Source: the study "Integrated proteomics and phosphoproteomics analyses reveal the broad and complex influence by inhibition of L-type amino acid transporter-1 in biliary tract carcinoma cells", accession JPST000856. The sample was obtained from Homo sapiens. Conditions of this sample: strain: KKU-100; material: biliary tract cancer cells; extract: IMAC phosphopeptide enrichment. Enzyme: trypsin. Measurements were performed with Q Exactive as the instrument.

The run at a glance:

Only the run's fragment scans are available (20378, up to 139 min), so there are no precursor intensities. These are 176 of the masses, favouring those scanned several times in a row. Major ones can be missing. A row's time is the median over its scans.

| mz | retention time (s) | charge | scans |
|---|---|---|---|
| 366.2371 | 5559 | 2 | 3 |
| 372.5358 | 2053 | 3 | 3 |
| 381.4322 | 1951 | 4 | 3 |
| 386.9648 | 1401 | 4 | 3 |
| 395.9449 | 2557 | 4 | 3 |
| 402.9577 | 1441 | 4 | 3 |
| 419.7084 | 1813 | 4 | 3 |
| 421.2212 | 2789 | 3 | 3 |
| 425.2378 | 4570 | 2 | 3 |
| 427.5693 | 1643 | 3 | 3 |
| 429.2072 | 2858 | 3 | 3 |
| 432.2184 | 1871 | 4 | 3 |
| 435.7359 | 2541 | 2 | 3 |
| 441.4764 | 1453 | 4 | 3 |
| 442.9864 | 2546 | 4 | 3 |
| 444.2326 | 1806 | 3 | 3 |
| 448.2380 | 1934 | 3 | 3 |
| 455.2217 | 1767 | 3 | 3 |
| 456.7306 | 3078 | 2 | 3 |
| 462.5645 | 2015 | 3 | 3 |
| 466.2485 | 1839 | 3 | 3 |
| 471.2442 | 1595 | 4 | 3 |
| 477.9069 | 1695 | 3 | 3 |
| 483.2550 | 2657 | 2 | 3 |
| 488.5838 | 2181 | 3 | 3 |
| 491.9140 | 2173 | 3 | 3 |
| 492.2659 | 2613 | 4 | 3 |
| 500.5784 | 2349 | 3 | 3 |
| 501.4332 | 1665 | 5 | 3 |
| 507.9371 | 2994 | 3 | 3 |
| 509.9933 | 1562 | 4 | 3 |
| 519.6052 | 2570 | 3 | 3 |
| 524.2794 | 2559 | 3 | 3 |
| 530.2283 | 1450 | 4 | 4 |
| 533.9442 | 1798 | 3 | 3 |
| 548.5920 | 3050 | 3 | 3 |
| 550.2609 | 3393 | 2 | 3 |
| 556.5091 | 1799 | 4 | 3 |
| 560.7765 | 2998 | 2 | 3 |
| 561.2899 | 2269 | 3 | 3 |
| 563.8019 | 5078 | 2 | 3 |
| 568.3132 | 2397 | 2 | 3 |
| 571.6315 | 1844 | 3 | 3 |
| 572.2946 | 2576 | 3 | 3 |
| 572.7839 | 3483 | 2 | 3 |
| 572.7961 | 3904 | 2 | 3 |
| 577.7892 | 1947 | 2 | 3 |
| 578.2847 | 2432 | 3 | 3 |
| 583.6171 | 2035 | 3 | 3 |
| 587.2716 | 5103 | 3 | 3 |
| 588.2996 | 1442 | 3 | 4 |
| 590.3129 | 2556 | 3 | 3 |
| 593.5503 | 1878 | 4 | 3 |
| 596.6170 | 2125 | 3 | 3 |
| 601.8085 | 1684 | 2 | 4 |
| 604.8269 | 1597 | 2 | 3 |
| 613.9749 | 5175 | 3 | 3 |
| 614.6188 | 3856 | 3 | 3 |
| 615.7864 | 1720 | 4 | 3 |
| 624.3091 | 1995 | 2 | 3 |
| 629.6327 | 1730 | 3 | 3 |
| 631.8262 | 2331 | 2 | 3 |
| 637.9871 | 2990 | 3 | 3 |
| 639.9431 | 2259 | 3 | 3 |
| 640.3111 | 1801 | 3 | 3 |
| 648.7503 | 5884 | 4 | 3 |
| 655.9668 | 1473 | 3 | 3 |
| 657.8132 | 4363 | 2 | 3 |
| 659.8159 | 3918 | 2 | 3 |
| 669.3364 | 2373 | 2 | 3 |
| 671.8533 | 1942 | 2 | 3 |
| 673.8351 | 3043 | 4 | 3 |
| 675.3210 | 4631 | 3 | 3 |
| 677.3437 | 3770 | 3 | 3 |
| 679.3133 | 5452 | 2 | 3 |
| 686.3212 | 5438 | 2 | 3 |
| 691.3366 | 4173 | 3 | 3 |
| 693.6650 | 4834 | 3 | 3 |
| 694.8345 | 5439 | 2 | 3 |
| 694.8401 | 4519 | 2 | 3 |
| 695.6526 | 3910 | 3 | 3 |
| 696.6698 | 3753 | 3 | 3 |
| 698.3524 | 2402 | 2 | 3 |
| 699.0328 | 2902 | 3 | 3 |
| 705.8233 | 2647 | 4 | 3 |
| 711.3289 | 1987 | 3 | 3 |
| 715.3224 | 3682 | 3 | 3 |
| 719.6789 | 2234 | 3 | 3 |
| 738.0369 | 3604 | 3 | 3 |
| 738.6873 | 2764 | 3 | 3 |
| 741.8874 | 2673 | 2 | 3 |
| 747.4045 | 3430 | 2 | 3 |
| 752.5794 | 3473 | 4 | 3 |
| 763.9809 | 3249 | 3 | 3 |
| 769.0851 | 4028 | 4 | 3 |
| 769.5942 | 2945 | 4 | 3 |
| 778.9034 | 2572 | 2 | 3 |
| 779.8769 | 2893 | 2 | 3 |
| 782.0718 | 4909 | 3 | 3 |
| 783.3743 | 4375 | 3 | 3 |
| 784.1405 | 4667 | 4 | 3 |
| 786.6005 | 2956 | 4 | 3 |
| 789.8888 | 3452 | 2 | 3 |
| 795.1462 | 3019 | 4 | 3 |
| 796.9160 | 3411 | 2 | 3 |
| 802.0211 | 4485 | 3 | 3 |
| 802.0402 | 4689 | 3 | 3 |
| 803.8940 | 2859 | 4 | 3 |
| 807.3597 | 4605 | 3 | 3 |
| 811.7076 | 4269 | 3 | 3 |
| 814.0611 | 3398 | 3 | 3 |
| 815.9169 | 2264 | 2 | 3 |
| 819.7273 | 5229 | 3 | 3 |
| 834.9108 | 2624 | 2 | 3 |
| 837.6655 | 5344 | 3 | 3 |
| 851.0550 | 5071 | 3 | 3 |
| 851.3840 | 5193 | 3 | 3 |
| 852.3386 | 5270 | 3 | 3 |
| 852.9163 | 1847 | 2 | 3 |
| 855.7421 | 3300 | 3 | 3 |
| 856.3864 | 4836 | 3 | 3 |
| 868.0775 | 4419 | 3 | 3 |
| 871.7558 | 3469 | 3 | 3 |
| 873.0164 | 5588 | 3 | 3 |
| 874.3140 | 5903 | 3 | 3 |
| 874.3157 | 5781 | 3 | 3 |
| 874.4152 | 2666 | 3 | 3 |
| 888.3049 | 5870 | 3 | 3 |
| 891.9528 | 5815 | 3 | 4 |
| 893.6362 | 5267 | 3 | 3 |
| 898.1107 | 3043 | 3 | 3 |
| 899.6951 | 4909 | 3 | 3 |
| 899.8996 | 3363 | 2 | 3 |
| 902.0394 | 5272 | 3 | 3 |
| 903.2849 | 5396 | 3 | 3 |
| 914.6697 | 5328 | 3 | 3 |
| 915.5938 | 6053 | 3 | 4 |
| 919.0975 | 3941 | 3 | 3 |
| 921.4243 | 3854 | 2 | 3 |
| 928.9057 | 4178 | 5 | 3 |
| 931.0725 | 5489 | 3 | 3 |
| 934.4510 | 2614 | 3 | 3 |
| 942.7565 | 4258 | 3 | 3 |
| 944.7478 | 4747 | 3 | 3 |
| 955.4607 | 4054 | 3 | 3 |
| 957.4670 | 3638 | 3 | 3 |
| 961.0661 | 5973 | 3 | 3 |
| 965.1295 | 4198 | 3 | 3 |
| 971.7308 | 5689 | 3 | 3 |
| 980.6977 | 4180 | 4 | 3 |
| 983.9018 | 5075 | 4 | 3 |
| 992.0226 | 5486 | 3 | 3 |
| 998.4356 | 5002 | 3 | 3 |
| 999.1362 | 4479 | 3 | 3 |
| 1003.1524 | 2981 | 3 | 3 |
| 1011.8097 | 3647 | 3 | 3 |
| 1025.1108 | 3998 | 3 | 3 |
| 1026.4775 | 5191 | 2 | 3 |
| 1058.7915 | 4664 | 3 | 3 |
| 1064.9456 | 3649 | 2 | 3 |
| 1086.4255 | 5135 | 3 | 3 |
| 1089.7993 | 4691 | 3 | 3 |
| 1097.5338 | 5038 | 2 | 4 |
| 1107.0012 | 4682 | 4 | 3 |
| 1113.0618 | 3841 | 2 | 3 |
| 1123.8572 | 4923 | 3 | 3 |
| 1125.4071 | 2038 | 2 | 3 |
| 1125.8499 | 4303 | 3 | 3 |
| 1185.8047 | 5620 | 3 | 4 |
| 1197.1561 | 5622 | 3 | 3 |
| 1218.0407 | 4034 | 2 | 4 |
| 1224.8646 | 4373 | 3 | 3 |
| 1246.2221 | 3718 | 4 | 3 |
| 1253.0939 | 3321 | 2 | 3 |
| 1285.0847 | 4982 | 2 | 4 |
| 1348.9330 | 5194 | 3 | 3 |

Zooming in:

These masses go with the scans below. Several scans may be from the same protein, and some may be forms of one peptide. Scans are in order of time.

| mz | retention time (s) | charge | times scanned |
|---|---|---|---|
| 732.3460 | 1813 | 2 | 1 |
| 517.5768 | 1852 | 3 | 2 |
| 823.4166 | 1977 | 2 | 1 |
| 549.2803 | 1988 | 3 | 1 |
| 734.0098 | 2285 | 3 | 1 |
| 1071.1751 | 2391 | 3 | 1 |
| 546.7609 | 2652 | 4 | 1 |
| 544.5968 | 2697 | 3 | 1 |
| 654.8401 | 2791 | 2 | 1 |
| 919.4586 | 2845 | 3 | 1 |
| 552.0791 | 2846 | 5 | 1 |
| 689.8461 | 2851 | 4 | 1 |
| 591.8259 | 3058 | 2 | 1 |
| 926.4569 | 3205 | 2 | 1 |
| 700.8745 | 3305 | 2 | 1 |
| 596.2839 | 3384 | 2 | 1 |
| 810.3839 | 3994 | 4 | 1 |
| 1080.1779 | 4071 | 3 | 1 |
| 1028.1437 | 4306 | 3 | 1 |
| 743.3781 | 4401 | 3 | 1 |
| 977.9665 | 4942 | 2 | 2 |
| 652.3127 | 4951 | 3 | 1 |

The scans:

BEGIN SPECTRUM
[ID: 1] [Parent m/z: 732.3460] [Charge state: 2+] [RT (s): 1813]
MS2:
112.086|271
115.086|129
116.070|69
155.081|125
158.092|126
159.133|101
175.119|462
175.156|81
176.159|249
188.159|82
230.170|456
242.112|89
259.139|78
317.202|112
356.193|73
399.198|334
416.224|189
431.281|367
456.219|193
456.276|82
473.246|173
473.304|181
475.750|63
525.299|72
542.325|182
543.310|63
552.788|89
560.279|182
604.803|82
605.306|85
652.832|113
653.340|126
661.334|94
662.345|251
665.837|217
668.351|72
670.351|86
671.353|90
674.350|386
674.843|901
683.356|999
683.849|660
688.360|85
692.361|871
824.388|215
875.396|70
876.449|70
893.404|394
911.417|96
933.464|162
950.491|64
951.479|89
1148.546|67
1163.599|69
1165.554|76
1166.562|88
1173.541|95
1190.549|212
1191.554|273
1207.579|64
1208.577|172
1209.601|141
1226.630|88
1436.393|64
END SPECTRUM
Peptide call: [+229.1629]-SRS[+79.9663]YTSGPGSR, 0.98
Fragment assignments: {"683.356": "precursor-H3PO4++", "175.119": "y(1)", "230.170": "tag ion", "893.404": "y(9)-H3PO4", "399.198": "y(4)-NH3", "112.086": "imm(R-NH3)", "824.388": "y(8)", "456.219": "y(5)-NH3", "416.224": "y(4)", "542.325": "b(3)-H3PO4", "560.279": "y(6)", "473.304": "b(2)", "473.246": "y(5)", "158.092": "y(1)-NH3", "317.202": "b(1)", "242.112": "int. SGP", "552.788": "b(9)-H3PO4++", "456.276": "b(2)-NH3", "950.491": "b(7)-H3PO4", "475.750": "b(7)-H3PO4++"}

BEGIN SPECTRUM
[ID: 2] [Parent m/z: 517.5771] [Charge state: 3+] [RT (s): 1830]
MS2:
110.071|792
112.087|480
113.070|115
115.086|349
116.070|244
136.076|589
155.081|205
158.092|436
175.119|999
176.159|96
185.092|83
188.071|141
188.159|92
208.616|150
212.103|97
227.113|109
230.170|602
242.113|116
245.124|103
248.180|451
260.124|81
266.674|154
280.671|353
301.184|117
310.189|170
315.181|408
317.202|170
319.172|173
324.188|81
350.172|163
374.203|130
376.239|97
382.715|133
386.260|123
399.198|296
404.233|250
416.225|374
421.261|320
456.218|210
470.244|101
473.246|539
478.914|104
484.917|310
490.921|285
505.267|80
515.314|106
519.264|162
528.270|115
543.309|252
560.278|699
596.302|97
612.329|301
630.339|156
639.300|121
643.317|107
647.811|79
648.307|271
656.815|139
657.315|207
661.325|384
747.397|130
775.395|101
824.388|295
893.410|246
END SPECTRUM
Relative to scan 1, this peptide measures about 87.03 Da heavier. The peaks in common include scan 1's b(1), y(1), y(4), y(5), y(6) and y(8).
Peptide call: [+229.1629]-SSRS[+79.9663]YTSGPGSR, 0.99
Fragment assignments: {"175.119": "y(1)", "560.278": "y(6)", "230.170": "tag ion", "136.076": "imm(Y)", "473.246": "y(5)", "112.087": "imm(R-NH3)", "158.092": "y(1)-NH3", "315.181": "b(4)-H3PO4++", "661.325": "y(7)", "416.225": "y(4)", "280.671": "b(3)++", "484.917": "precursor-H3PO4+++", "399.198": "y(4)-NH3", "824.388": "y(8)", "543.309": "b(3)-NH3", "404.233": "b(2)", "893.410": "y(9)-H3PO4", "456.218": "y(5)-NH3", "155.081": "int. GP", "319.172": "y(3)", "317.202": "b(1)", "519.264": "b(8)-H3PO4++", "208.616": "y(4)++", "242.113": "int. SGP", "643.317": "y(7)-H2O", "245.124": "y(2)-NH3", "596.302": "b(10)-H3PO4++", "212.103": "int. GPG", "376.239": "a(2)"}

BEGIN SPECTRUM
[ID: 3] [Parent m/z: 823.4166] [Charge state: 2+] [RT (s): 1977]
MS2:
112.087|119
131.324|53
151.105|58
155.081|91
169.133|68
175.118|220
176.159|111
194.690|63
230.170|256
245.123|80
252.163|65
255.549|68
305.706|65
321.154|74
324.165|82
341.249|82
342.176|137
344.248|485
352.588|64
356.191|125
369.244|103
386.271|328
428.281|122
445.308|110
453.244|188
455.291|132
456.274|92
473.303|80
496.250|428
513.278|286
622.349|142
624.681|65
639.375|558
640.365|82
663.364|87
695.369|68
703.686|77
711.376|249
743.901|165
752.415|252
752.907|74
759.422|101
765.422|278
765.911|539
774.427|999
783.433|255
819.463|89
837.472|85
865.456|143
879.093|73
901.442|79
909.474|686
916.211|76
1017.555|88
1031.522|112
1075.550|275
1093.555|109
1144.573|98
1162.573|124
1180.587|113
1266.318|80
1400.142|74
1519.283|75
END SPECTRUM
Peptide call: [+229.1629]-RSPS[+79.9663]PTPTPGPSR, 0.98
Fragment assignments: {"774.427": "precursor-H3PO4++", "909.474": "y(9)", "639.375": "b(4)-H3PO4", "496.250": "y(5)-NH3", "386.271": "b(1)", "513.278": "y(5)", "1075.550": "y(11)-H3PO4", "230.170": "tag ion", "711.376": "y(7)", "175.118": "y(1)", "342.176": "y(3)-NH3", "455.291": "b(2)-H2O", "356.191": "y(7)++", "1162.573": "y(12)-H3PO4", "112.087": "imm(R-NH3)", "445.308": "a(2)", "456.274": "b(2)-NH3", "155.081": "int. PG", "837.472": "b(6)-H3PO4", "473.303": "b(2)", "245.123": "y(2)-NH3"}

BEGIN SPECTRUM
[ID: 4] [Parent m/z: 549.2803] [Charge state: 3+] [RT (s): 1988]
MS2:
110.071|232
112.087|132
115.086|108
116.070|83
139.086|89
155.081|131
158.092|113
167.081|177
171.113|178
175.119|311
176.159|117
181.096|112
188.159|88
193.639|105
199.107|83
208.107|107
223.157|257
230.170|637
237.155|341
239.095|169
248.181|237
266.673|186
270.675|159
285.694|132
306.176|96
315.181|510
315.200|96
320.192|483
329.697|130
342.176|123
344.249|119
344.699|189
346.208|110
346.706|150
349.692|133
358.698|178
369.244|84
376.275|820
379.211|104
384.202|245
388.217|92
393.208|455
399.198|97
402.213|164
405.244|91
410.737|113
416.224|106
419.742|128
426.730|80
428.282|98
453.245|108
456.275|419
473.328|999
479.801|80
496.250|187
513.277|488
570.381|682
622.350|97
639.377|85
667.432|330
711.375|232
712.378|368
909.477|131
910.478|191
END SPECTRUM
The same neutral mass as scan 3, at another charge and at about the same time. The peaks in common include that scan's y(1), y(5), y(7) and y(9).
Peptide call: [+229.1629]-RSPS[+79.9663]PTPTPGPSR, 0.98
Fragment assignments: {"230.170": "tag ion", "513.277": "y(5)", "320.192": "b(4)-H3PO4++", "456.275": "b(2)-NH3", "237.155": "b(2)++", "175.119": "y(1)", "711.375": "y(7)", "496.250": "y(5)-NH3", "112.087": "imm(R-NH3)", "909.477": "y(9)", "342.176": "y(3)-NH3", "158.092": "y(1)-NH3", "416.224": "y(4)", "193.639": "b(1)++", "399.198": "y(4)-NH3", "639.377": "b(4)-H3PO4"}

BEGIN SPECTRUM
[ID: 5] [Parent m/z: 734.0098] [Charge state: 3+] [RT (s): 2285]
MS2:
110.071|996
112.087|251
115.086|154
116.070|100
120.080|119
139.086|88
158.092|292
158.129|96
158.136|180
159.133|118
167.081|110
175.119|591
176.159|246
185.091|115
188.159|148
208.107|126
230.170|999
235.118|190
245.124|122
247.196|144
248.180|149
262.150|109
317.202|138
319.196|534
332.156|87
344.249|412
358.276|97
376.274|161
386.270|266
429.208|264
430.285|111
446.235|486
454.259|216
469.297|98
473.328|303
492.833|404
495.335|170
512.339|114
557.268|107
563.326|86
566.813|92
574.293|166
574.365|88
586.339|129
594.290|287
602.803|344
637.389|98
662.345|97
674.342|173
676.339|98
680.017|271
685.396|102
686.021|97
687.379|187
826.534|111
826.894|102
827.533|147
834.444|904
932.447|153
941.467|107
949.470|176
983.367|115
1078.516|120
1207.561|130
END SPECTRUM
Peptide call: [+229.1629]-RHS[+79.9663]M[+15.9949]REEDFIQPSSR, 0.99
Fragment assignments: {"230.170": "tag ion", "110.071": "imm(H)", "834.444": "y(7)", "175.119": "y(1)", "446.235": "y(4)", "158.092": "y(1)-NH3", "386.270": "b(1)", "429.208": "y(4)-NH3", "112.087": "imm(R-NH3)", "687.379": "y(6)", "949.470": "y(8)", "495.335": "a(2)", "574.293": "y(5)", "932.447": "y(8)-NH3", "1207.561": "y(10)", "245.124": "y(2)-NH3", "1078.516": "y(9)", "120.080": "imm(F)", "185.091": "int. PS", "167.081": "int. PS-H2O", "262.150": "y(2)", "557.268": "y(5)-NH3", "358.276": "a(1)", "332.156": "y(3)-NH3"}

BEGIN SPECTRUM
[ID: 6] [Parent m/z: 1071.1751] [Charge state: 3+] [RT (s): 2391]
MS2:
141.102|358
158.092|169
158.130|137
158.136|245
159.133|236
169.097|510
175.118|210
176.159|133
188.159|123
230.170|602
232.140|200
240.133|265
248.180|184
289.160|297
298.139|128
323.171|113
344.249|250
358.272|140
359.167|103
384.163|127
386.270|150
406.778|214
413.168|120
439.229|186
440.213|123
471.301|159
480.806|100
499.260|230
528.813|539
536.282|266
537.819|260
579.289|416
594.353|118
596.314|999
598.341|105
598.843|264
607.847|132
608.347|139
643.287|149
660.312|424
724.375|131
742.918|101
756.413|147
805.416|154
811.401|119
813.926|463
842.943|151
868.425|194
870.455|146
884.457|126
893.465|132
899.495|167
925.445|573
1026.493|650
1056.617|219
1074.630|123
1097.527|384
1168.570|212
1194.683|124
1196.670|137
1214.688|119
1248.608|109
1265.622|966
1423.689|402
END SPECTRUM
Peptide call: [+229.1629]-RK[+229.1629]S[+79.9663]EDGTPAEDGTPAATGGSQPPSM[+15.9949]GR, 0.85 or [+229.1629]-RK[+229.1629]SEDGT[+79.9663]PAEDGTPAATGGSQPPSM[+15.9949]GR, 0.05
Fragment assignments (top candidate): {"596.314": "y(6)-CH4SO", "1265.622": "y(14)-CH4SO", "1026.493": "y(11)-CH4SO", "230.170": "tag ion", "925.445": "y(10)-CH4SO", "528.813": "b(5)-H3PO4++", "813.926": "b(11)-H3PO4++", "660.312": "y(6)", "1423.689": "y(16)-CH4SO", "1097.527": "y(12)-CH4SO", "240.133": "int. PAA", "499.260": "y(5)-CH4SO", "1056.617": "b(5)-H3PO4", "406.778": "b(3)-H3PO4++", "1168.570": "y(13)-CH4SO", "175.118": "y(1)", "232.140": "y(2)", "868.425": "y(9)-CH4SO", "158.092": "y(1)-NH3", "471.301": "b(4)-H3PO4++", "386.270": "b(1)", "643.287": "y(6)-NH3", "756.413": "b(10)-H3PO4++", "358.272": "a(1)", "608.347": "b(7)-H3PO4++ isotope", "607.847": "b(7)-H3PO4++", "724.375": "y(7)-CH4SO", "298.139": "int. PAE", "413.168": "int. PAED", "1214.688": "b(7)-H3PO4", "811.401": "y(8)-CH4SO", "323.171": "int. QPP"}

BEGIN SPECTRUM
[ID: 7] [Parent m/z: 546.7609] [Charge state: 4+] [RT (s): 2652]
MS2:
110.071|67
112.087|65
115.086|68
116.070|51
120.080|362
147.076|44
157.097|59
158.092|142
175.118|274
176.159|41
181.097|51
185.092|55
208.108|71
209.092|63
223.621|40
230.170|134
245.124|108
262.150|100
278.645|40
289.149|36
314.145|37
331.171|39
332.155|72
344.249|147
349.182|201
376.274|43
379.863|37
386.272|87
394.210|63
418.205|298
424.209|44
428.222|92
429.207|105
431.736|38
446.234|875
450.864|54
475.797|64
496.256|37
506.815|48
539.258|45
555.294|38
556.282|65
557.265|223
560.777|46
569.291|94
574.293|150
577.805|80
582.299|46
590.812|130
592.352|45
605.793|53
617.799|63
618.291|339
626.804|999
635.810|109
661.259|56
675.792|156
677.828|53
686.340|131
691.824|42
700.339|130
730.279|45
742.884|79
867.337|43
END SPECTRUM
Compared with scan 5, this peptide measures about 15.99 Da lighter. Recurring here: scan 5's b(1), y(1), y(2), y(4) and y(5).
Peptide call: [+229.1629]-RHS[+79.9663]MREEDFIQPSSR, 0.99
Fragment assignments: {"626.804": "b(8)-H3PO4++", "446.234": "y(4)", "120.080": "imm(F)", "175.118": "y(1)", "557.265": "y(5)-NH3", "349.182": "y(3)", "675.792": "b(8)++", "574.293": "y(5)", "158.092": "y(1)-NH3", "230.170": "tag ion", "700.339": "b(9)-H3PO4++", "245.124": "y(2)-NH3", "429.207": "y(4)-NH3", "262.150": "y(2)", "569.291": "b(7)-H3PO4++", "428.222": "y(4)-H2O", "386.272": "b(1)", "332.155": "y(3)-NH3", "110.071": "imm(H)", "556.282": "y(5)-H2O", "112.087": "imm(R-NH3)", "157.097": "int. PS-CO", "185.092": "int. PS", "450.864": "b(8)+++", "592.352": "b(3)-H3PO4", "223.621": "y(4)++", "278.645": "y(5)-H2O++", "331.171": "y(3)-H2O"}

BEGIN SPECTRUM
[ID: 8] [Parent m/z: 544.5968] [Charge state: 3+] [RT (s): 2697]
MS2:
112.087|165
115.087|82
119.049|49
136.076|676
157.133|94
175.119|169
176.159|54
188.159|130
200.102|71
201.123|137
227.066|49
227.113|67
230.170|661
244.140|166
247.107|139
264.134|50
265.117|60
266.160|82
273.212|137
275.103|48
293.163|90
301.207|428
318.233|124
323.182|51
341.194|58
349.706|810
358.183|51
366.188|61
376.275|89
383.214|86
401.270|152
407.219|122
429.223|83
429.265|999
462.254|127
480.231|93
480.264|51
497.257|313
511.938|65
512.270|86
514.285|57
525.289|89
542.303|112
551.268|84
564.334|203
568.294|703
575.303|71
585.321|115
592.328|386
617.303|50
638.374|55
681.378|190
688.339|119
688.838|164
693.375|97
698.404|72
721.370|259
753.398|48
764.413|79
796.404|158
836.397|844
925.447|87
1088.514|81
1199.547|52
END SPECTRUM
Peptide call: [+229.1629]-AQYEDIANRS[+79.9663]R, 0.99
Fragment assignments: {"429.265": "b(2)", "836.397": "b(5)", "349.706": "y(6)-H3PO4++", "136.076": "imm(Y)", "230.170": "tag ion", "301.207": "b(1)", "592.328": "b(3)", "721.370": "b(4)", "564.334": "a(3)", "175.119": "y(1)", "244.140": "y(2)-H3PO4", "112.087": "imm(R-NH3)", "401.270": "a(2)", "273.212": "a(1)", "407.219": "y(7)-H3PO4++", "585.321": "y(5)-H3PO4", "693.375": "a(4)", "293.163": "y(5)-H3PO4++", "512.270": "precursor-H3PO4+++ isotope", "698.404": "y(6)-H3PO4", "575.303": "b(3)-NH3", "511.938": "precursor-H3PO4+++", "514.285": "y(4)-H3PO4", "617.303": "y(10)-H3PO4++"}

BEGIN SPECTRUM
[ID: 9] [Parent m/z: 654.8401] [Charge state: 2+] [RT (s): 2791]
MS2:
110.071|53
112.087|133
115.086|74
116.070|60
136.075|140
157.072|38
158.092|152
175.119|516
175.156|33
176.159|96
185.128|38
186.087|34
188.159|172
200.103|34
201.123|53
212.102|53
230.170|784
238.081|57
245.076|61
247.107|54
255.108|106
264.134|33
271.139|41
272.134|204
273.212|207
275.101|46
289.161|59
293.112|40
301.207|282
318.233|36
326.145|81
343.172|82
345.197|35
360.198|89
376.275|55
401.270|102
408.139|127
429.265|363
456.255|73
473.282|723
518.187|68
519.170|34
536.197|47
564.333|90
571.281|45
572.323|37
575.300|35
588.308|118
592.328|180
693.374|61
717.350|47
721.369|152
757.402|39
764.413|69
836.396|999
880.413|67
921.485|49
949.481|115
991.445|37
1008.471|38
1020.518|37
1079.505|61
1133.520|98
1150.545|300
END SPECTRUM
Relative to scan 8, the neutral mass is about 323.10 Da lighter. Recurring here: that scan's b(1), b(2), b(3), b(4), b(5) and y(1).
Peptide call: [+229.1629]-AQYEDIANR, 0.99
Fragment assignments: {"836.396": "b(5)", "230.170": "tag ion", "473.282": "y(4)", "175.119": "y(1)", "429.265": "b(2)", "301.207": "b(1)", "273.212": "a(1)", "272.134": "y(2)-NH3", "592.328": "b(3)", "158.092": "y(1)-NH3", "721.369": "b(4)", "136.075": "imm(Y)", "112.087": "imm(R-NH3)", "408.139": "int. YED", "588.308": "y(5)", "949.481": "b(6)", "401.270": "a(2)", "564.333": "a(3)", "360.198": "y(3)", "343.172": "y(3)-NH3", "456.255": "y(4)-NH3", "880.413": "y(7)", "693.374": "a(4)", "245.076": "int. ED", "289.161": "y(2)", "921.485": "a(6)", "536.197": "int. QYED", "717.350": "y(6)", "275.101": "int. YE-H2O", "571.281": "y(5)-NH3", "293.112": "int. YE", "185.128": "int. IA", "1008.471": "y(8)", "1020.518": "b(7)", "991.445": "y(8)-NH3", "575.300": "b(3)-NH3", "186.087": "int. AN"}

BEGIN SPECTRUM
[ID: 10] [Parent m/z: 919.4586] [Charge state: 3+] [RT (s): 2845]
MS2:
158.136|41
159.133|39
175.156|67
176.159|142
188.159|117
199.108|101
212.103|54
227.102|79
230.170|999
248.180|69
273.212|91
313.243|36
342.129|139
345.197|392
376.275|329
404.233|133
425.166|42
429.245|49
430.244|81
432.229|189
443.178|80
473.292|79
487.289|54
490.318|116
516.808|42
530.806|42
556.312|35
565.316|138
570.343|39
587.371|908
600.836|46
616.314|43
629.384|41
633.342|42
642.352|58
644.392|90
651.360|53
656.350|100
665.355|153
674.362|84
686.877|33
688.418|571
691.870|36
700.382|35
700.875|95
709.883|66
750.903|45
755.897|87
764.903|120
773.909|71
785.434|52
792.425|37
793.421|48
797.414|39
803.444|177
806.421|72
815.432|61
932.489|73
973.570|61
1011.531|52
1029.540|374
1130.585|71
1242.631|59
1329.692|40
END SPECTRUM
Peptide call: [+229.1629]-DSPSK[+229.1629]SS[+79.9663]AEAQTPEDTPNK[+229.1629], 0.90 or [+229.1629]-DSPSK[+229.1629]S[+79.9663]SAEAQTPEDTPNK[+229.1629], 0.05
Fragment assignments (top candidate): {"230.170": "tag ion", "587.371": "y(3)", "688.418": "y(4)", "345.197": "b(1)", "1029.540": "y(7)", "376.275": "y(1)", "432.229": "b(2)", "803.444": "y(5)", "342.129": "int. PED", "565.316": "b(7)-H3PO4++", "404.233": "a(2)", "764.903": "b(11)-H3PO4++", "490.318": "y(2)", "199.108": "int. TP", "700.875": "b(10)-H3PO4++", "443.178": "int. TPED", "473.292": "y(2)-NH3", "227.102": "int. PE", "932.489": "y(6)", "1130.585": "y(8)", "973.570": "b(5)", "815.432": "b(12)-H3PO4++", "212.103": "int. PN", "487.289": "b(5)++", "785.434": "y(5)-H2O", "1011.531": "y(7)-H2O", "600.836": "b(8)-H3PO4++", "616.314": "b(4)", "530.806": "b(6)++", "629.384": "int. SPSK[+229.1629]", "1329.692": "y(10)", "570.343": "y(3)-NH3"}

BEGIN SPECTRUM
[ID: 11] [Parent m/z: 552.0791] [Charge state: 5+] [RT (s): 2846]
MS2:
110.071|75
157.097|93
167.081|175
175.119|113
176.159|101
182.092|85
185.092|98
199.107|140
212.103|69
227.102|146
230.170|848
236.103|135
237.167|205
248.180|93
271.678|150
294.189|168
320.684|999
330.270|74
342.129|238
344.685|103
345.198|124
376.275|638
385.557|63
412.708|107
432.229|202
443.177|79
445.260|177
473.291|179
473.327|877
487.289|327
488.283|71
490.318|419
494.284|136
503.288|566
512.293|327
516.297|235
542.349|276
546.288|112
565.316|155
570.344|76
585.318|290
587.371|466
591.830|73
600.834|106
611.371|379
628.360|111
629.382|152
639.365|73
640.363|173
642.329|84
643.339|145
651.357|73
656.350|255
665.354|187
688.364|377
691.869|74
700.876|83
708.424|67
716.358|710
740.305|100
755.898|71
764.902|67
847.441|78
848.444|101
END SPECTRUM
Peptide call: [+229.1629]-DSPSK[+229.1629]SS[+79.9663]AEAQTPEDTPNK[+229.1629], 0.50 or [+229.1629]-DSPSK[+229.1629]S[+79.9663]SAEAQTPEDTPNK[+229.1629], 0.45
Fragment assignments (top candidate): {"230.170": "tag ion", "376.275": "y(1)", "587.371": "y(3)", "490.318": "y(2)", "487.289": "b(5)++", "542.349": "int. PSK[+229.1629]", "342.129": "int. PED", "432.229": "b(2)", "473.291": "y(2)-NH3", "294.189": "y(3)++", "565.316": "b(7)-H3PO4++", "629.382": "int. SPSK[+229.1629]", "345.198": "b(1)", "600.834": "b(8)-H3PO4++", "700.876": "b(10)-H3PO4++", "443.177": "int. TPED", "570.344": "y(3)-NH3", "764.902": "b(11)-H3PO4++"}

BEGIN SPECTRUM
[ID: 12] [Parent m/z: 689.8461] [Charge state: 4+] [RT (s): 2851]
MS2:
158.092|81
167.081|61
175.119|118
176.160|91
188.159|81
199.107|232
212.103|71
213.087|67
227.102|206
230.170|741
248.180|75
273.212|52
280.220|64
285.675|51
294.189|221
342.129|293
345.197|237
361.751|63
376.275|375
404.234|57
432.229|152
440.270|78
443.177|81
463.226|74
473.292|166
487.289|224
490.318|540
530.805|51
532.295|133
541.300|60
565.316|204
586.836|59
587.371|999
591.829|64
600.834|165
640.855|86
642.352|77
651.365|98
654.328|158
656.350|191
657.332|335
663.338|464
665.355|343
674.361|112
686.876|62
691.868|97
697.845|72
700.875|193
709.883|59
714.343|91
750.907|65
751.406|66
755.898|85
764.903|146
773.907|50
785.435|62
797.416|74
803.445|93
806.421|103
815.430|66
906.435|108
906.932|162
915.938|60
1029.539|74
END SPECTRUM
The same neutral mass as scan 10, in a different charge state and at about the same time. The peaks in common include scan 10's b(2), b(5)++, b(6)++, y(1), y(2), y(3), y(5) and y(7).
Peptide call: [+229.1629]-DSPSK[+229.1629]SS[+79.9663]AEAQTPEDTPNK[+229.1629], 0.90 or [+229.1629]-DSPSK[+229.1629]S[+79.9663]SAEAQTPEDTPNK[+229.1629], 0.10
Fragment assignments (top candidate): {"587.371": "y(3)", "230.170": "tag ion", "490.318": "y(2)", "376.275": "y(1)", "342.129": "int. PED", "345.197": "b(1)", "199.107": "int. TP", "487.289": "b(5)++", "294.189": "y(3)++", "227.102": "int. PE", "565.316": "b(7)-H3PO4++", "700.875": "b(10)-H3PO4++", "473.292": "y(2)-NH3", "600.834": "b(8)-H3PO4++", "432.229": "b(2)", "764.903": "b(11)-H3PO4++", "803.445": "y(5)", "714.343": "b(9)++", "443.177": "int. TPED", "1029.539": "y(7)", "212.103": "int. PN", "815.430": "b(12)-H3PO4++", "785.435": "y(5)-H2O", "404.234": "a(2)", "285.675": "y(3)-NH3++", "530.805": "b(6)++"}

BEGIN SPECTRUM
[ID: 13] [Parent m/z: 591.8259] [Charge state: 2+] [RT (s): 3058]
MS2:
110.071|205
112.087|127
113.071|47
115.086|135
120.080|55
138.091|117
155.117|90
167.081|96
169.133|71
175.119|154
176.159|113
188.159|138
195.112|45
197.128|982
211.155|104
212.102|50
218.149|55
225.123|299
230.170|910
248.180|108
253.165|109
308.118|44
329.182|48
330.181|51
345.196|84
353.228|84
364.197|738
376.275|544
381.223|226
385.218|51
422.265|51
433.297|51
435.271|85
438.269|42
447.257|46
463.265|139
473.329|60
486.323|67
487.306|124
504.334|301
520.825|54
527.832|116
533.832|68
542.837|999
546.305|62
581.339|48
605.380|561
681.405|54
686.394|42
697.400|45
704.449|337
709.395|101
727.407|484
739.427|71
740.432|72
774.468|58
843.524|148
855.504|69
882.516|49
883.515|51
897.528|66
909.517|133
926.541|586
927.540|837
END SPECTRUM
Peptide call: [+42.0106]-S[+79.9663]IRVTQK[+229.1629], 0.99
Fragment assignments: {"542.837": "precursor-H3PO4++", "230.170": "tag ion", "605.380": "y(3)", "376.275": "y(1)", "704.449": "y(4)", "504.334": "y(2)", "225.123": "b(2)-H3PO4", "381.223": "b(3)-H3PO4", "843.524": "y(5)-NH3", "112.087": "imm(R-NH3)", "487.306": "y(2)-NH3", "709.395": "b(6)-H3PO4", "486.323": "y(2)-H2O", "422.265": "y(5)-NH3++", "581.339": "b(5)-H3PO4", "329.182": "int. VTQ"}

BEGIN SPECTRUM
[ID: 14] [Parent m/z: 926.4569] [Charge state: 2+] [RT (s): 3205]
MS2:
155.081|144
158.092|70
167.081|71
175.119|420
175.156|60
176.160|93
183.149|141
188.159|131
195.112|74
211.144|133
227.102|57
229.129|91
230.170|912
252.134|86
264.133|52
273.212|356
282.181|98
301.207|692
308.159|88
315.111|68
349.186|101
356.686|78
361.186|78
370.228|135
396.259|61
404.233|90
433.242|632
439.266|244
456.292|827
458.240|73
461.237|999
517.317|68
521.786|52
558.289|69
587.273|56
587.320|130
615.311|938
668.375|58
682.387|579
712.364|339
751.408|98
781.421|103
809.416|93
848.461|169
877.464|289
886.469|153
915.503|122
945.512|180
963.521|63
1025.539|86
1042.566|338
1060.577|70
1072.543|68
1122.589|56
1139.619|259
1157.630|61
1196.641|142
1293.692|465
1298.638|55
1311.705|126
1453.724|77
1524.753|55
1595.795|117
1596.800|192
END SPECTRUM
Peptide call: [+229.1629]-AC[+57.0215]PGPPPPS[+79.9663]PEPLAR, 0.99
Fragment assignments: {"461.237": "b(2)", "615.311": "b(4)", "230.170": "tag ion", "456.292": "y(4)", "301.207": "b(1)", "433.242": "a(2)", "682.387": "y(6)", "1293.692": "y(13)-H3PO4", "175.119": "y(1)", "273.212": "a(1)", "712.364": "b(5)", "1042.566": "y(10)-H3PO4", "877.464": "precursor-H3PO4++", "1139.619": "y(11)-H3PO4", "439.266": "y(4)-NH3", "945.512": "y(9)-H3PO4", "848.461": "y(8)-H3PO4", "155.081": "int. PG", "1196.641": "y(12)-H3PO4", "183.149": "int. PL-CO", "211.144": "int. PL", "587.320": "a(4)", "781.421": "a(6)", "349.186": "int. PGPP", "282.181": "int. PLA", "751.408": "y(7)-H3PO4", "809.416": "b(6)", "229.129": "y(2)-NH3", "252.134": "int. PGP", "1453.724": "y(14)-H3PO4", "195.112": "int. PP", "158.092": "y(1)-NH3", "558.289": "b(3)", "315.111": "int. C[+57.0215]PG", "1072.543": "b(9)-H3PO4", "227.102": "int. PE", "1298.638": "b(11)-H3PO4", "521.786": "y(10)-H3PO4++"}

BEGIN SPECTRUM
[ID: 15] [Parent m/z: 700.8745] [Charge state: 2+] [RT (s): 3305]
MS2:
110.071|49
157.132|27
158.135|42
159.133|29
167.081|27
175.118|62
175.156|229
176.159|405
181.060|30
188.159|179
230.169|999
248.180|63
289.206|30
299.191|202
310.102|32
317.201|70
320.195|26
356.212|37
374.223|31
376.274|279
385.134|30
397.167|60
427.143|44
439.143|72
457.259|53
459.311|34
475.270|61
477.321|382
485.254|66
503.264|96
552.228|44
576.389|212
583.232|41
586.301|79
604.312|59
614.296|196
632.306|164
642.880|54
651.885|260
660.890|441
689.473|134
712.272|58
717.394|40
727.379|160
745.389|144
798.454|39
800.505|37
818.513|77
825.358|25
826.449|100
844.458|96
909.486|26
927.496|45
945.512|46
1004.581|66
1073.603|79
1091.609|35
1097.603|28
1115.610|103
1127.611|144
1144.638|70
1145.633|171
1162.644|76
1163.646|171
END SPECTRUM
Peptide call: [+229.1629]-S[+79.9663]EGELISK[+229.1629], 0.70
Fragment assignments: {"230.169": "tag ion", "376.274": "y(1)", "651.885": "precursor-H3PO4++", "576.389": "y(3)", "614.296": "b(4)-H3PO4", "727.379": "b(5)-H3PO4", "689.473": "y(4)", "818.513": "y(5)", "1004.581": "y(7)", "485.254": "b(3)-H3PO4", "397.167": "b(1)", "712.272": "b(4)", "927.496": "b(7)-H3PO4", "583.232": "b(3)", "800.505": "y(5)-H2O", "825.358": "b(5)"}

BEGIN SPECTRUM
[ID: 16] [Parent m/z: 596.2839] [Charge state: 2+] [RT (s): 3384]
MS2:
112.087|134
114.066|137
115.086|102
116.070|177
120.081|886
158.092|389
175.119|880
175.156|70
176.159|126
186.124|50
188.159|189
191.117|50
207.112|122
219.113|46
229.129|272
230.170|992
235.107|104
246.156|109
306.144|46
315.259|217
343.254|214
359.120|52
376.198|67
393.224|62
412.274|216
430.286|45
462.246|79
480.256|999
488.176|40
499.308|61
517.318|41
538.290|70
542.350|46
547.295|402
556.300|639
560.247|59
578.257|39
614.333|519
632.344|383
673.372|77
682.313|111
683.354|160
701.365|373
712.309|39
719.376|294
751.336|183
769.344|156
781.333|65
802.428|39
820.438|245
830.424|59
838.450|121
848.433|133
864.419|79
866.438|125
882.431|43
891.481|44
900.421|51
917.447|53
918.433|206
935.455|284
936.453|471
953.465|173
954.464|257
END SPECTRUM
Peptide call: [+229.1629]-LS[+79.9663]SDSFAR, 0.75 or [+229.1629]-LSS[+79.9663]DSFAR, 0.15 or [+229.1629]-LSSDS[+79.9663]FAR, 0.10
Fragment assignments (top candidate): {"480.256": "y(4)", "230.170": "tag ion", "120.081": "imm(F)", "175.119": "y(1)", "614.333": "b(4)-H3PO4", "547.295": "precursor-H3PO4++", "158.092": "y(1)-NH3", "701.365": "b(5)-H3PO4", "229.129": "y(2)-NH3", "315.259": "a(1)", "412.274": "b(2)-H3PO4", "343.254": "b(1)", "751.336": "y(7)-H3PO4", "112.087": "imm(R-NH3)", "848.433": "b(6)-H3PO4", "207.112": "int. SF-CO", "682.313": "y(6)", "246.156": "y(2)", "235.107": "int. SF", "462.246": "y(4)-H2O", "376.198": "y(3)-NH3", "781.333": "b(5)-H2O", "393.224": "y(3)", "499.308": "b(3)-H3PO4", "191.117": "int. FA-CO", "306.144": "int. SFA", "219.113": "int. FA", "712.309": "b(4)", "578.257": "y(5)-NH3"}

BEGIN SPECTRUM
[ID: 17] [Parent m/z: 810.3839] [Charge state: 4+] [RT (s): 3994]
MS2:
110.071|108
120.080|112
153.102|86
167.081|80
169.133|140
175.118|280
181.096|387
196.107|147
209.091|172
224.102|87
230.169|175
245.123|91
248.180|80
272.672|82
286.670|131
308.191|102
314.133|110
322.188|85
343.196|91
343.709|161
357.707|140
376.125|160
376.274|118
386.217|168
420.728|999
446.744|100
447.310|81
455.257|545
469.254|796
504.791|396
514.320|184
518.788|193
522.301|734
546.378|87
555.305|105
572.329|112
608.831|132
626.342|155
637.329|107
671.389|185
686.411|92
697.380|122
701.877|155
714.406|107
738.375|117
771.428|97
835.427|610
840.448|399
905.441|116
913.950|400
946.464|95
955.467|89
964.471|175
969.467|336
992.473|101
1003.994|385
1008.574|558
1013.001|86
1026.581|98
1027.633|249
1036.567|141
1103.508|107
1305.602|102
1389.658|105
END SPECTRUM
Peptide call: [+229.1629]-RGEAAGS[+79.9663]PVPT[+79.9663]PPRSPAQEEPTDFLSR, 0.90 or [+229.1629]-RGEAAGS[+79.9663]PVPTPPRS[+79.9663]PAQEEPTDFLSR, 0.05
Fragment assignments (top candidate): {"420.728": "b(7)-H3PO4++", "469.254": "b(8)-H3PO4++", "522.301": "y(4)", "835.427": "y(7)", "913.950": "y(16)++", "840.448": "b(7)-H3PO4", "1003.994": "y(18)-H3PO4++", "175.118": "y(1)", "518.788": "b(9)-H3PO4++", "964.471": "y(8)", "230.169": "tag ion", "386.217": "b(6)++", "376.125": "int. PT[+79.9663]P", "626.342": "b(4)-NH3", "1036.567": "b(9)-H3PO4", "357.707": "b(5)++", "286.670": "b(3)++", "697.380": "b(5)-NH3", "738.375": "y(6)", "905.441": "y(16)-NH3++", "572.329": "b(3)", "120.080": "imm(F)", "314.133": "int. PTD", "714.406": "b(5)", "637.329": "y(5)", "1389.658": "y(12)", "555.305": "b(3)-NH3", "771.428": "b(6)", "946.464": "y(8)-H2O", "686.411": "a(5)", "245.123": "y(2)-NH3", "955.467": "y(17)-H3PO4++", "322.188": "b(4)++"}

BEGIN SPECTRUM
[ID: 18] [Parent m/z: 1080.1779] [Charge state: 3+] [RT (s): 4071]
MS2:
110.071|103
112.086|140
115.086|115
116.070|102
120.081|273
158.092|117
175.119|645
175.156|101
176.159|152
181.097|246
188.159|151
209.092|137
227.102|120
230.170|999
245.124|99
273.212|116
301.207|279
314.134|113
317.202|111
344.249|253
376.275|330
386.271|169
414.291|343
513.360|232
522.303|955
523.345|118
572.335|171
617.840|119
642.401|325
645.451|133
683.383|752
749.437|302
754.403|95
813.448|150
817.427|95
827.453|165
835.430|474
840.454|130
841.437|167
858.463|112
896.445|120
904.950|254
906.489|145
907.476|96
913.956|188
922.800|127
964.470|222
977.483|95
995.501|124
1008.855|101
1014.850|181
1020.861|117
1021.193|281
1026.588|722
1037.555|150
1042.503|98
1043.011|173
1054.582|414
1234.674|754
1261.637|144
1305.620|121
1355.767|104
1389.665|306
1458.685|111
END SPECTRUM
Same neutral mass as scan 17, at another charge. A modification may sit on another residue here, which would move the fragments between the two sites. The peaks in common include scan 17's b(3), y(1), y(4), y(7), y(8) and y(12).
Peptide call: [+229.1629]-RGEAAGSPVPT[+79.9663]PPRS[+79.9663]PAQEEPTDFLSR, 0.90
Fragment assignments: {"230.170": "tag ion", "522.303": "y(4)", "1234.674": "b(11)-H3PO4", "1026.588": "a(9)", "175.119": "y(1)", "835.430": "y(7)", "1054.582": "b(9)", "1389.665": "y(12)", "120.081": "imm(F)", "904.950": "y(16)-H3PO4++", "964.470": "y(8)", "572.335": "b(3)", "386.271": "b(1)", "841.437": "b(7)-NH3", "1037.555": "b(9)-NH3", "112.086": "imm(R-NH3)", "840.454": "b(7)-H2O", "617.840": "b(11)-H3PO4++", "158.092": "y(1)-NH3", "314.134": "int. PTD", "858.463": "b(7)", "1458.685": "y(13)-H3PO4", "245.124": "y(2)-NH3", "754.403": "b(6)-NH3", "817.427": "y(7)-H2O"}

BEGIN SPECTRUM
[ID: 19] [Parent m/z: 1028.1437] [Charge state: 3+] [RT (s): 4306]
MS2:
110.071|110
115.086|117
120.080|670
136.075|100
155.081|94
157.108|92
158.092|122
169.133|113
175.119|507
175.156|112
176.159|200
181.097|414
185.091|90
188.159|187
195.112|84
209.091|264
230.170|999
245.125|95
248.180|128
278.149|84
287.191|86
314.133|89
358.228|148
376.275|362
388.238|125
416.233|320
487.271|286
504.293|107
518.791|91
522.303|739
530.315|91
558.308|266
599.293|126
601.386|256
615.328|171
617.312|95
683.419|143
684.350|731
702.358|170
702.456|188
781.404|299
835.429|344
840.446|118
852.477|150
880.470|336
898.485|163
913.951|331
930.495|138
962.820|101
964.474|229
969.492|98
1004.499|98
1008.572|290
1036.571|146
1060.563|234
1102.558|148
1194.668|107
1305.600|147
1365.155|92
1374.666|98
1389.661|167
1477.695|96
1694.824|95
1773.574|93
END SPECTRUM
Relative to scan 17, the neutral mass is about 156.10 Da lighter. Recurring here: scan 17's y(1), y(4), y(7), y(8) and y(12). Shifted by that mass: scan 17's b(3) to 416.233 (b(2) here), b(5) to 558.308 (b(4) here), b(6) to 615.328 (b(5) here).
Peptide call: [+229.1629]-GEAAGSPVPT[+79.9663]PPRS[+79.9663]PAQEEPTDFLSR, 0.75 or [+229.1629]-GEAAGS[+79.9663]PVPT[+79.9663]PPRSPAQEEPTDFLSR, 0.20
Fragment assignments (top candidate): {"230.170": "tag ion", "522.303": "y(4)", "684.350": "b(6)-H2O", "120.080": "imm(F)", "175.119": "y(1)", "835.429": "y(7)", "880.470": "b(8)-H2O", "416.233": "b(2)", "781.404": "b(7)-H2O", "487.271": "b(3)", "558.308": "b(4)", "964.474": "y(8)", "615.328": "b(5)", "702.358": "b(6)", "1389.661": "y(12)", "898.485": "b(8)", "1305.600": "b(23)-H3PO4++", "388.238": "a(2)", "158.092": "y(1)-NH3", "504.293": "y(4)-H2O", "245.125": "y(2)-NH3", "157.108": "y(1)-H2O", "530.315": "a(4)", "185.091": "int. SP", "314.133": "int. PTD", "287.191": "b(1)", "195.112": "int. PP"}

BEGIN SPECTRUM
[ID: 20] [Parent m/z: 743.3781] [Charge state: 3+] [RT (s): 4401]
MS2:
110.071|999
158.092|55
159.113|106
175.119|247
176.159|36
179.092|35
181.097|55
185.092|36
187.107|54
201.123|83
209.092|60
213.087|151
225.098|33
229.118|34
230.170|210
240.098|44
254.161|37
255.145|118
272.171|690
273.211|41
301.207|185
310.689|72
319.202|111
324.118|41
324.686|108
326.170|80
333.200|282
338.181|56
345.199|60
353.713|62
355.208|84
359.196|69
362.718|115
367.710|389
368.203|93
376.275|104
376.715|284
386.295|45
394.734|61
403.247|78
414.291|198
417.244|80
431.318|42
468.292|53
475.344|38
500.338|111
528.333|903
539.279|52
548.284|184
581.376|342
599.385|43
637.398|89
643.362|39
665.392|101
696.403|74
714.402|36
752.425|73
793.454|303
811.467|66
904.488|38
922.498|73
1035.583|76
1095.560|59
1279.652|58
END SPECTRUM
Peptide call: [+229.1629]-ALNHSVEDIEPDLLT[+79.9663]PR, 0.99
Fragment assignments: {"110.071": "imm(H)", "528.333": "b(3)", "272.171": "y(2)", "367.710": "b(5)-H2O++", "581.376": "y(5)-H3PO4", "793.454": "y(7)-H3PO4", "376.715": "b(5)++", "333.200": "b(4)++", "175.119": "y(1)", "230.170": "tag ion", "414.291": "b(2)", "301.207": "b(1)", "548.284": "b(8)++", "213.087": "int. PD", "255.145": "y(2)-NH3", "500.338": "a(3)", "324.686": "b(4)-NH3++", "159.113": "int. SV-CO", "665.392": "b(4)", "368.203": "b(5)-NH3++", "637.398": "a(4)", "355.208": "y(3)-H3PO4", "201.123": "int. VE-CO", "326.170": "int. PDL", "417.244": "b(6)-H2O++", "1035.583": "y(9)-H3PO4", "696.403": "y(6)-H3PO4", "922.498": "y(8)-H3PO4", "752.425": "b(5)", "1095.560": "b(8)", "1279.652": "y(11)-H3PO4", "158.092": "y(1)-NH3", "187.107": "int. SV", "468.292": "y(4)-H3PO4", "539.279": "b(8)-H2O++", "386.295": "a(2)", "273.211": "a(1)", "254.161": "y(2)-H2O", "185.092": "int. PD-CO", "229.118": "int. VE", "225.098": "int. HS"}

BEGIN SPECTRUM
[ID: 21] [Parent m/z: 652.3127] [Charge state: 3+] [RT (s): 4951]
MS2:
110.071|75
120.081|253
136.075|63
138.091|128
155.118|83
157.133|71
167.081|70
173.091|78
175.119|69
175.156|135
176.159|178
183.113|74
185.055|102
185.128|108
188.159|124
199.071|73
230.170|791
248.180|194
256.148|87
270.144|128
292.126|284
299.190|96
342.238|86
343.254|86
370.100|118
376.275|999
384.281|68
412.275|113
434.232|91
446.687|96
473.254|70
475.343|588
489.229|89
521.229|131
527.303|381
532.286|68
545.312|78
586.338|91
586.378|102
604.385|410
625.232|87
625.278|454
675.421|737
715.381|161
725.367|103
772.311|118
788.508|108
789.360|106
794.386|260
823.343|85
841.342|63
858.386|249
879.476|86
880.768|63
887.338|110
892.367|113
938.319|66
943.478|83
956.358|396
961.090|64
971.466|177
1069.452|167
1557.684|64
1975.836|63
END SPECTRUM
Peptide call: [+229.1629]-S[+79.9663]LDM[+15.9949]DS[+79.9663]IIAEVK[+229.1629], 0.99
Fragment assignments: {"376.275": "y(1)", "230.170": "tag ion", "675.421": "y(4)", "475.343": "y(2)", "625.278": "b(3)", "604.385": "y(3)", "956.358": "b(6)-H3PO4", "527.303": "b(3)-H3PO4", "1069.452": "b(7)-H3PO4", "772.311": "b(4)", "412.275": "b(2)-H3PO4", "887.338": "b(5)", "185.128": "int. IA", "788.508": "y(5)", "789.360": "b(5)-H3PO4", "586.378": "y(3)-H2O", "823.343": "b(5)-CH4SO", "157.133": "int. IA-CO"}

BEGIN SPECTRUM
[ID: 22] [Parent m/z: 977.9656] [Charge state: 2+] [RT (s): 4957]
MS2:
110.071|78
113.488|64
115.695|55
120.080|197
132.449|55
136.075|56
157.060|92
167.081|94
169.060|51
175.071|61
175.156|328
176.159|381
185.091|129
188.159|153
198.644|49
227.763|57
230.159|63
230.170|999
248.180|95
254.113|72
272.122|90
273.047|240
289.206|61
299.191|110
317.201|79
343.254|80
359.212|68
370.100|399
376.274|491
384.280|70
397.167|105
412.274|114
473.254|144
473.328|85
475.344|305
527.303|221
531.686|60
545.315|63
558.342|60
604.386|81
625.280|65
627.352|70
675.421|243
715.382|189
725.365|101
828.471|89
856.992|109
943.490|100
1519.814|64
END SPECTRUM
The same neutral mass as scan 21, in a different charge state and at about the same time. Recurring here: scan 21's b(3), y(1), y(2), y(3) and y(4).
Peptide call: [+229.1629]-S[+79.9663]LDM[+15.9949]DS[+79.9663]IIAEVK[+229.1629], 0.99
Fragment assignments: {"230.170": "tag ion", "376.274": "y(1)", "475.344": "y(2)", "675.421": "y(4)", "527.303": "b(3)-H3PO4", "412.274": "b(2)-H3PO4", "397.167": "b(1)", "604.386": "y(3)", "625.280": "b(3)"}

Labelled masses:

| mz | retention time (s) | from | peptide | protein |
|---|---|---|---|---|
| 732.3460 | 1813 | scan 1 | [+229.1629]-SRS[+79.9663]YTSGPGSR | KRT8 (or a close relative) |
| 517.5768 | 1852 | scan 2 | [+229.1629]-SSRS[+79.9663]YTSGPGSR | KRT8 (or a close relative) |
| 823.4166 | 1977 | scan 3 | [+229.1629]-RSPS[+79.9663]PTPTPGPSR | CENPA |
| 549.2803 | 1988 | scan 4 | [+229.1629]-RSPS[+79.9663]PTPTPGPSR | CENPA |
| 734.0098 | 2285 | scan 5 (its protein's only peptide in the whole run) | [+229.1629]-RHS[+79.9663]M[+15.9949]REEDFIQPSSR | PTK2B (rests on one peptide) |
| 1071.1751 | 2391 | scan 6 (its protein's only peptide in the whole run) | [+229.1629]-RK[+229.1629]S[+79.9663]EDGTPAEDGTPAATGGSQPPSM[+15.9949]GR (site uncertain) | MYBBP1A (rests on one peptide) |
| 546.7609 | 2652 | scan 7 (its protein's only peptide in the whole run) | [+229.1629]-RHS[+79.9663]MREEDFIQPSSR | PTK2B (rests on one peptide) |
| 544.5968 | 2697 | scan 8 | [+229.1629]-AQYEDIANRS[+79.9663]R | KRT8 (or a close relative) |
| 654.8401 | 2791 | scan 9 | [+229.1629]-AQYEDIANR | KRT8 (or a close relative) |
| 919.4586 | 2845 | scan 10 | [+229.1629]-DSPSK[+229.1629]SS[+79.9663]AEAQTPEDTPNK[+229.1629] (site uncertain) | TGOLN2 |
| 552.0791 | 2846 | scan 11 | [+229.1629]-DSPSK[+229.1629]SS[+79.9663]AEAQTPEDTPNK[+229.1629] (site uncertain) | TGOLN2 |
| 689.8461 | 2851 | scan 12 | [+229.1629]-DSPSK[+229.1629]SS[+79.9663]AEAQTPEDTPNK[+229.1629] (site uncertain) | TGOLN2 |
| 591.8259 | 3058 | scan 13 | [+42.0106]-S[+79.9663]IRVTQK[+229.1629] | KRT8 (or a close relative) |
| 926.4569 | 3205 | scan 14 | [+229.1629]-AC[+57.0215]PGPPPPS[+79.9663]PEPLAR | BCL2L12 |
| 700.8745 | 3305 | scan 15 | [+229.1629]-S[+79.9663]EGELISK[+229.1629] (uncertain) | - |
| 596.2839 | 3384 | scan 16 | [+229.1629]-LS[+79.9663]SDSFAR (site uncertain) | BCL2L12 |
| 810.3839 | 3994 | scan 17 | [+229.1629]-RGEAAGS[+79.9663]PVPT[+79.9663]PPRSPAQEEPTDFLSR (site uncertain) | BCL2L12 |
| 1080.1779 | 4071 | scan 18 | [+229.1629]-RGEAAGSPVPT[+79.9663]PPRS[+79.9663]PAQEEPTDFLSR | BCL2L12 |
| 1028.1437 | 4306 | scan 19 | [+229.1629]-GEAAGSPVPT[+79.9663]PPRS[+79.9663]PAQEEPTDFLSR (site uncertain) | BCL2L12 |
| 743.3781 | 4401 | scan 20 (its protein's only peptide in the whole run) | [+229.1629]-ALNHSVEDIEPDLLT[+79.9663]PR | ZC3H7A (rests on one peptide) |
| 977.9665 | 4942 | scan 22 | [+229.1629]-S[+79.9663]LDM[+15.9949]DS[+79.9663]IIAEVK[+229.1629] | KRT8 (or a close relative) |
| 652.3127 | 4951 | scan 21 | [+229.1629]-S[+79.9663]LDM[+15.9949]DS[+79.9663]IIAEVK[+229.1629] | KRT8 (or a close relative) |

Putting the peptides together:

- Scans 1, 2, 8, 9, 13, 21 and 22: 6 peptides of Keratin, type II cytoskeletal 8 (KRT8, P05787). These scans cover residues 2-8, 21-32 and 253-275 of its 483 residues. 2 of the peptides could also come from a close relative.
- Scans 14, 16, 17, 18 and 19: 4 peptides of Bcl-2-like protein 12 (BCL2L12, Q9HB09). These scans cover residues 23-49, 157-164 and 181-195 of its 250 residues.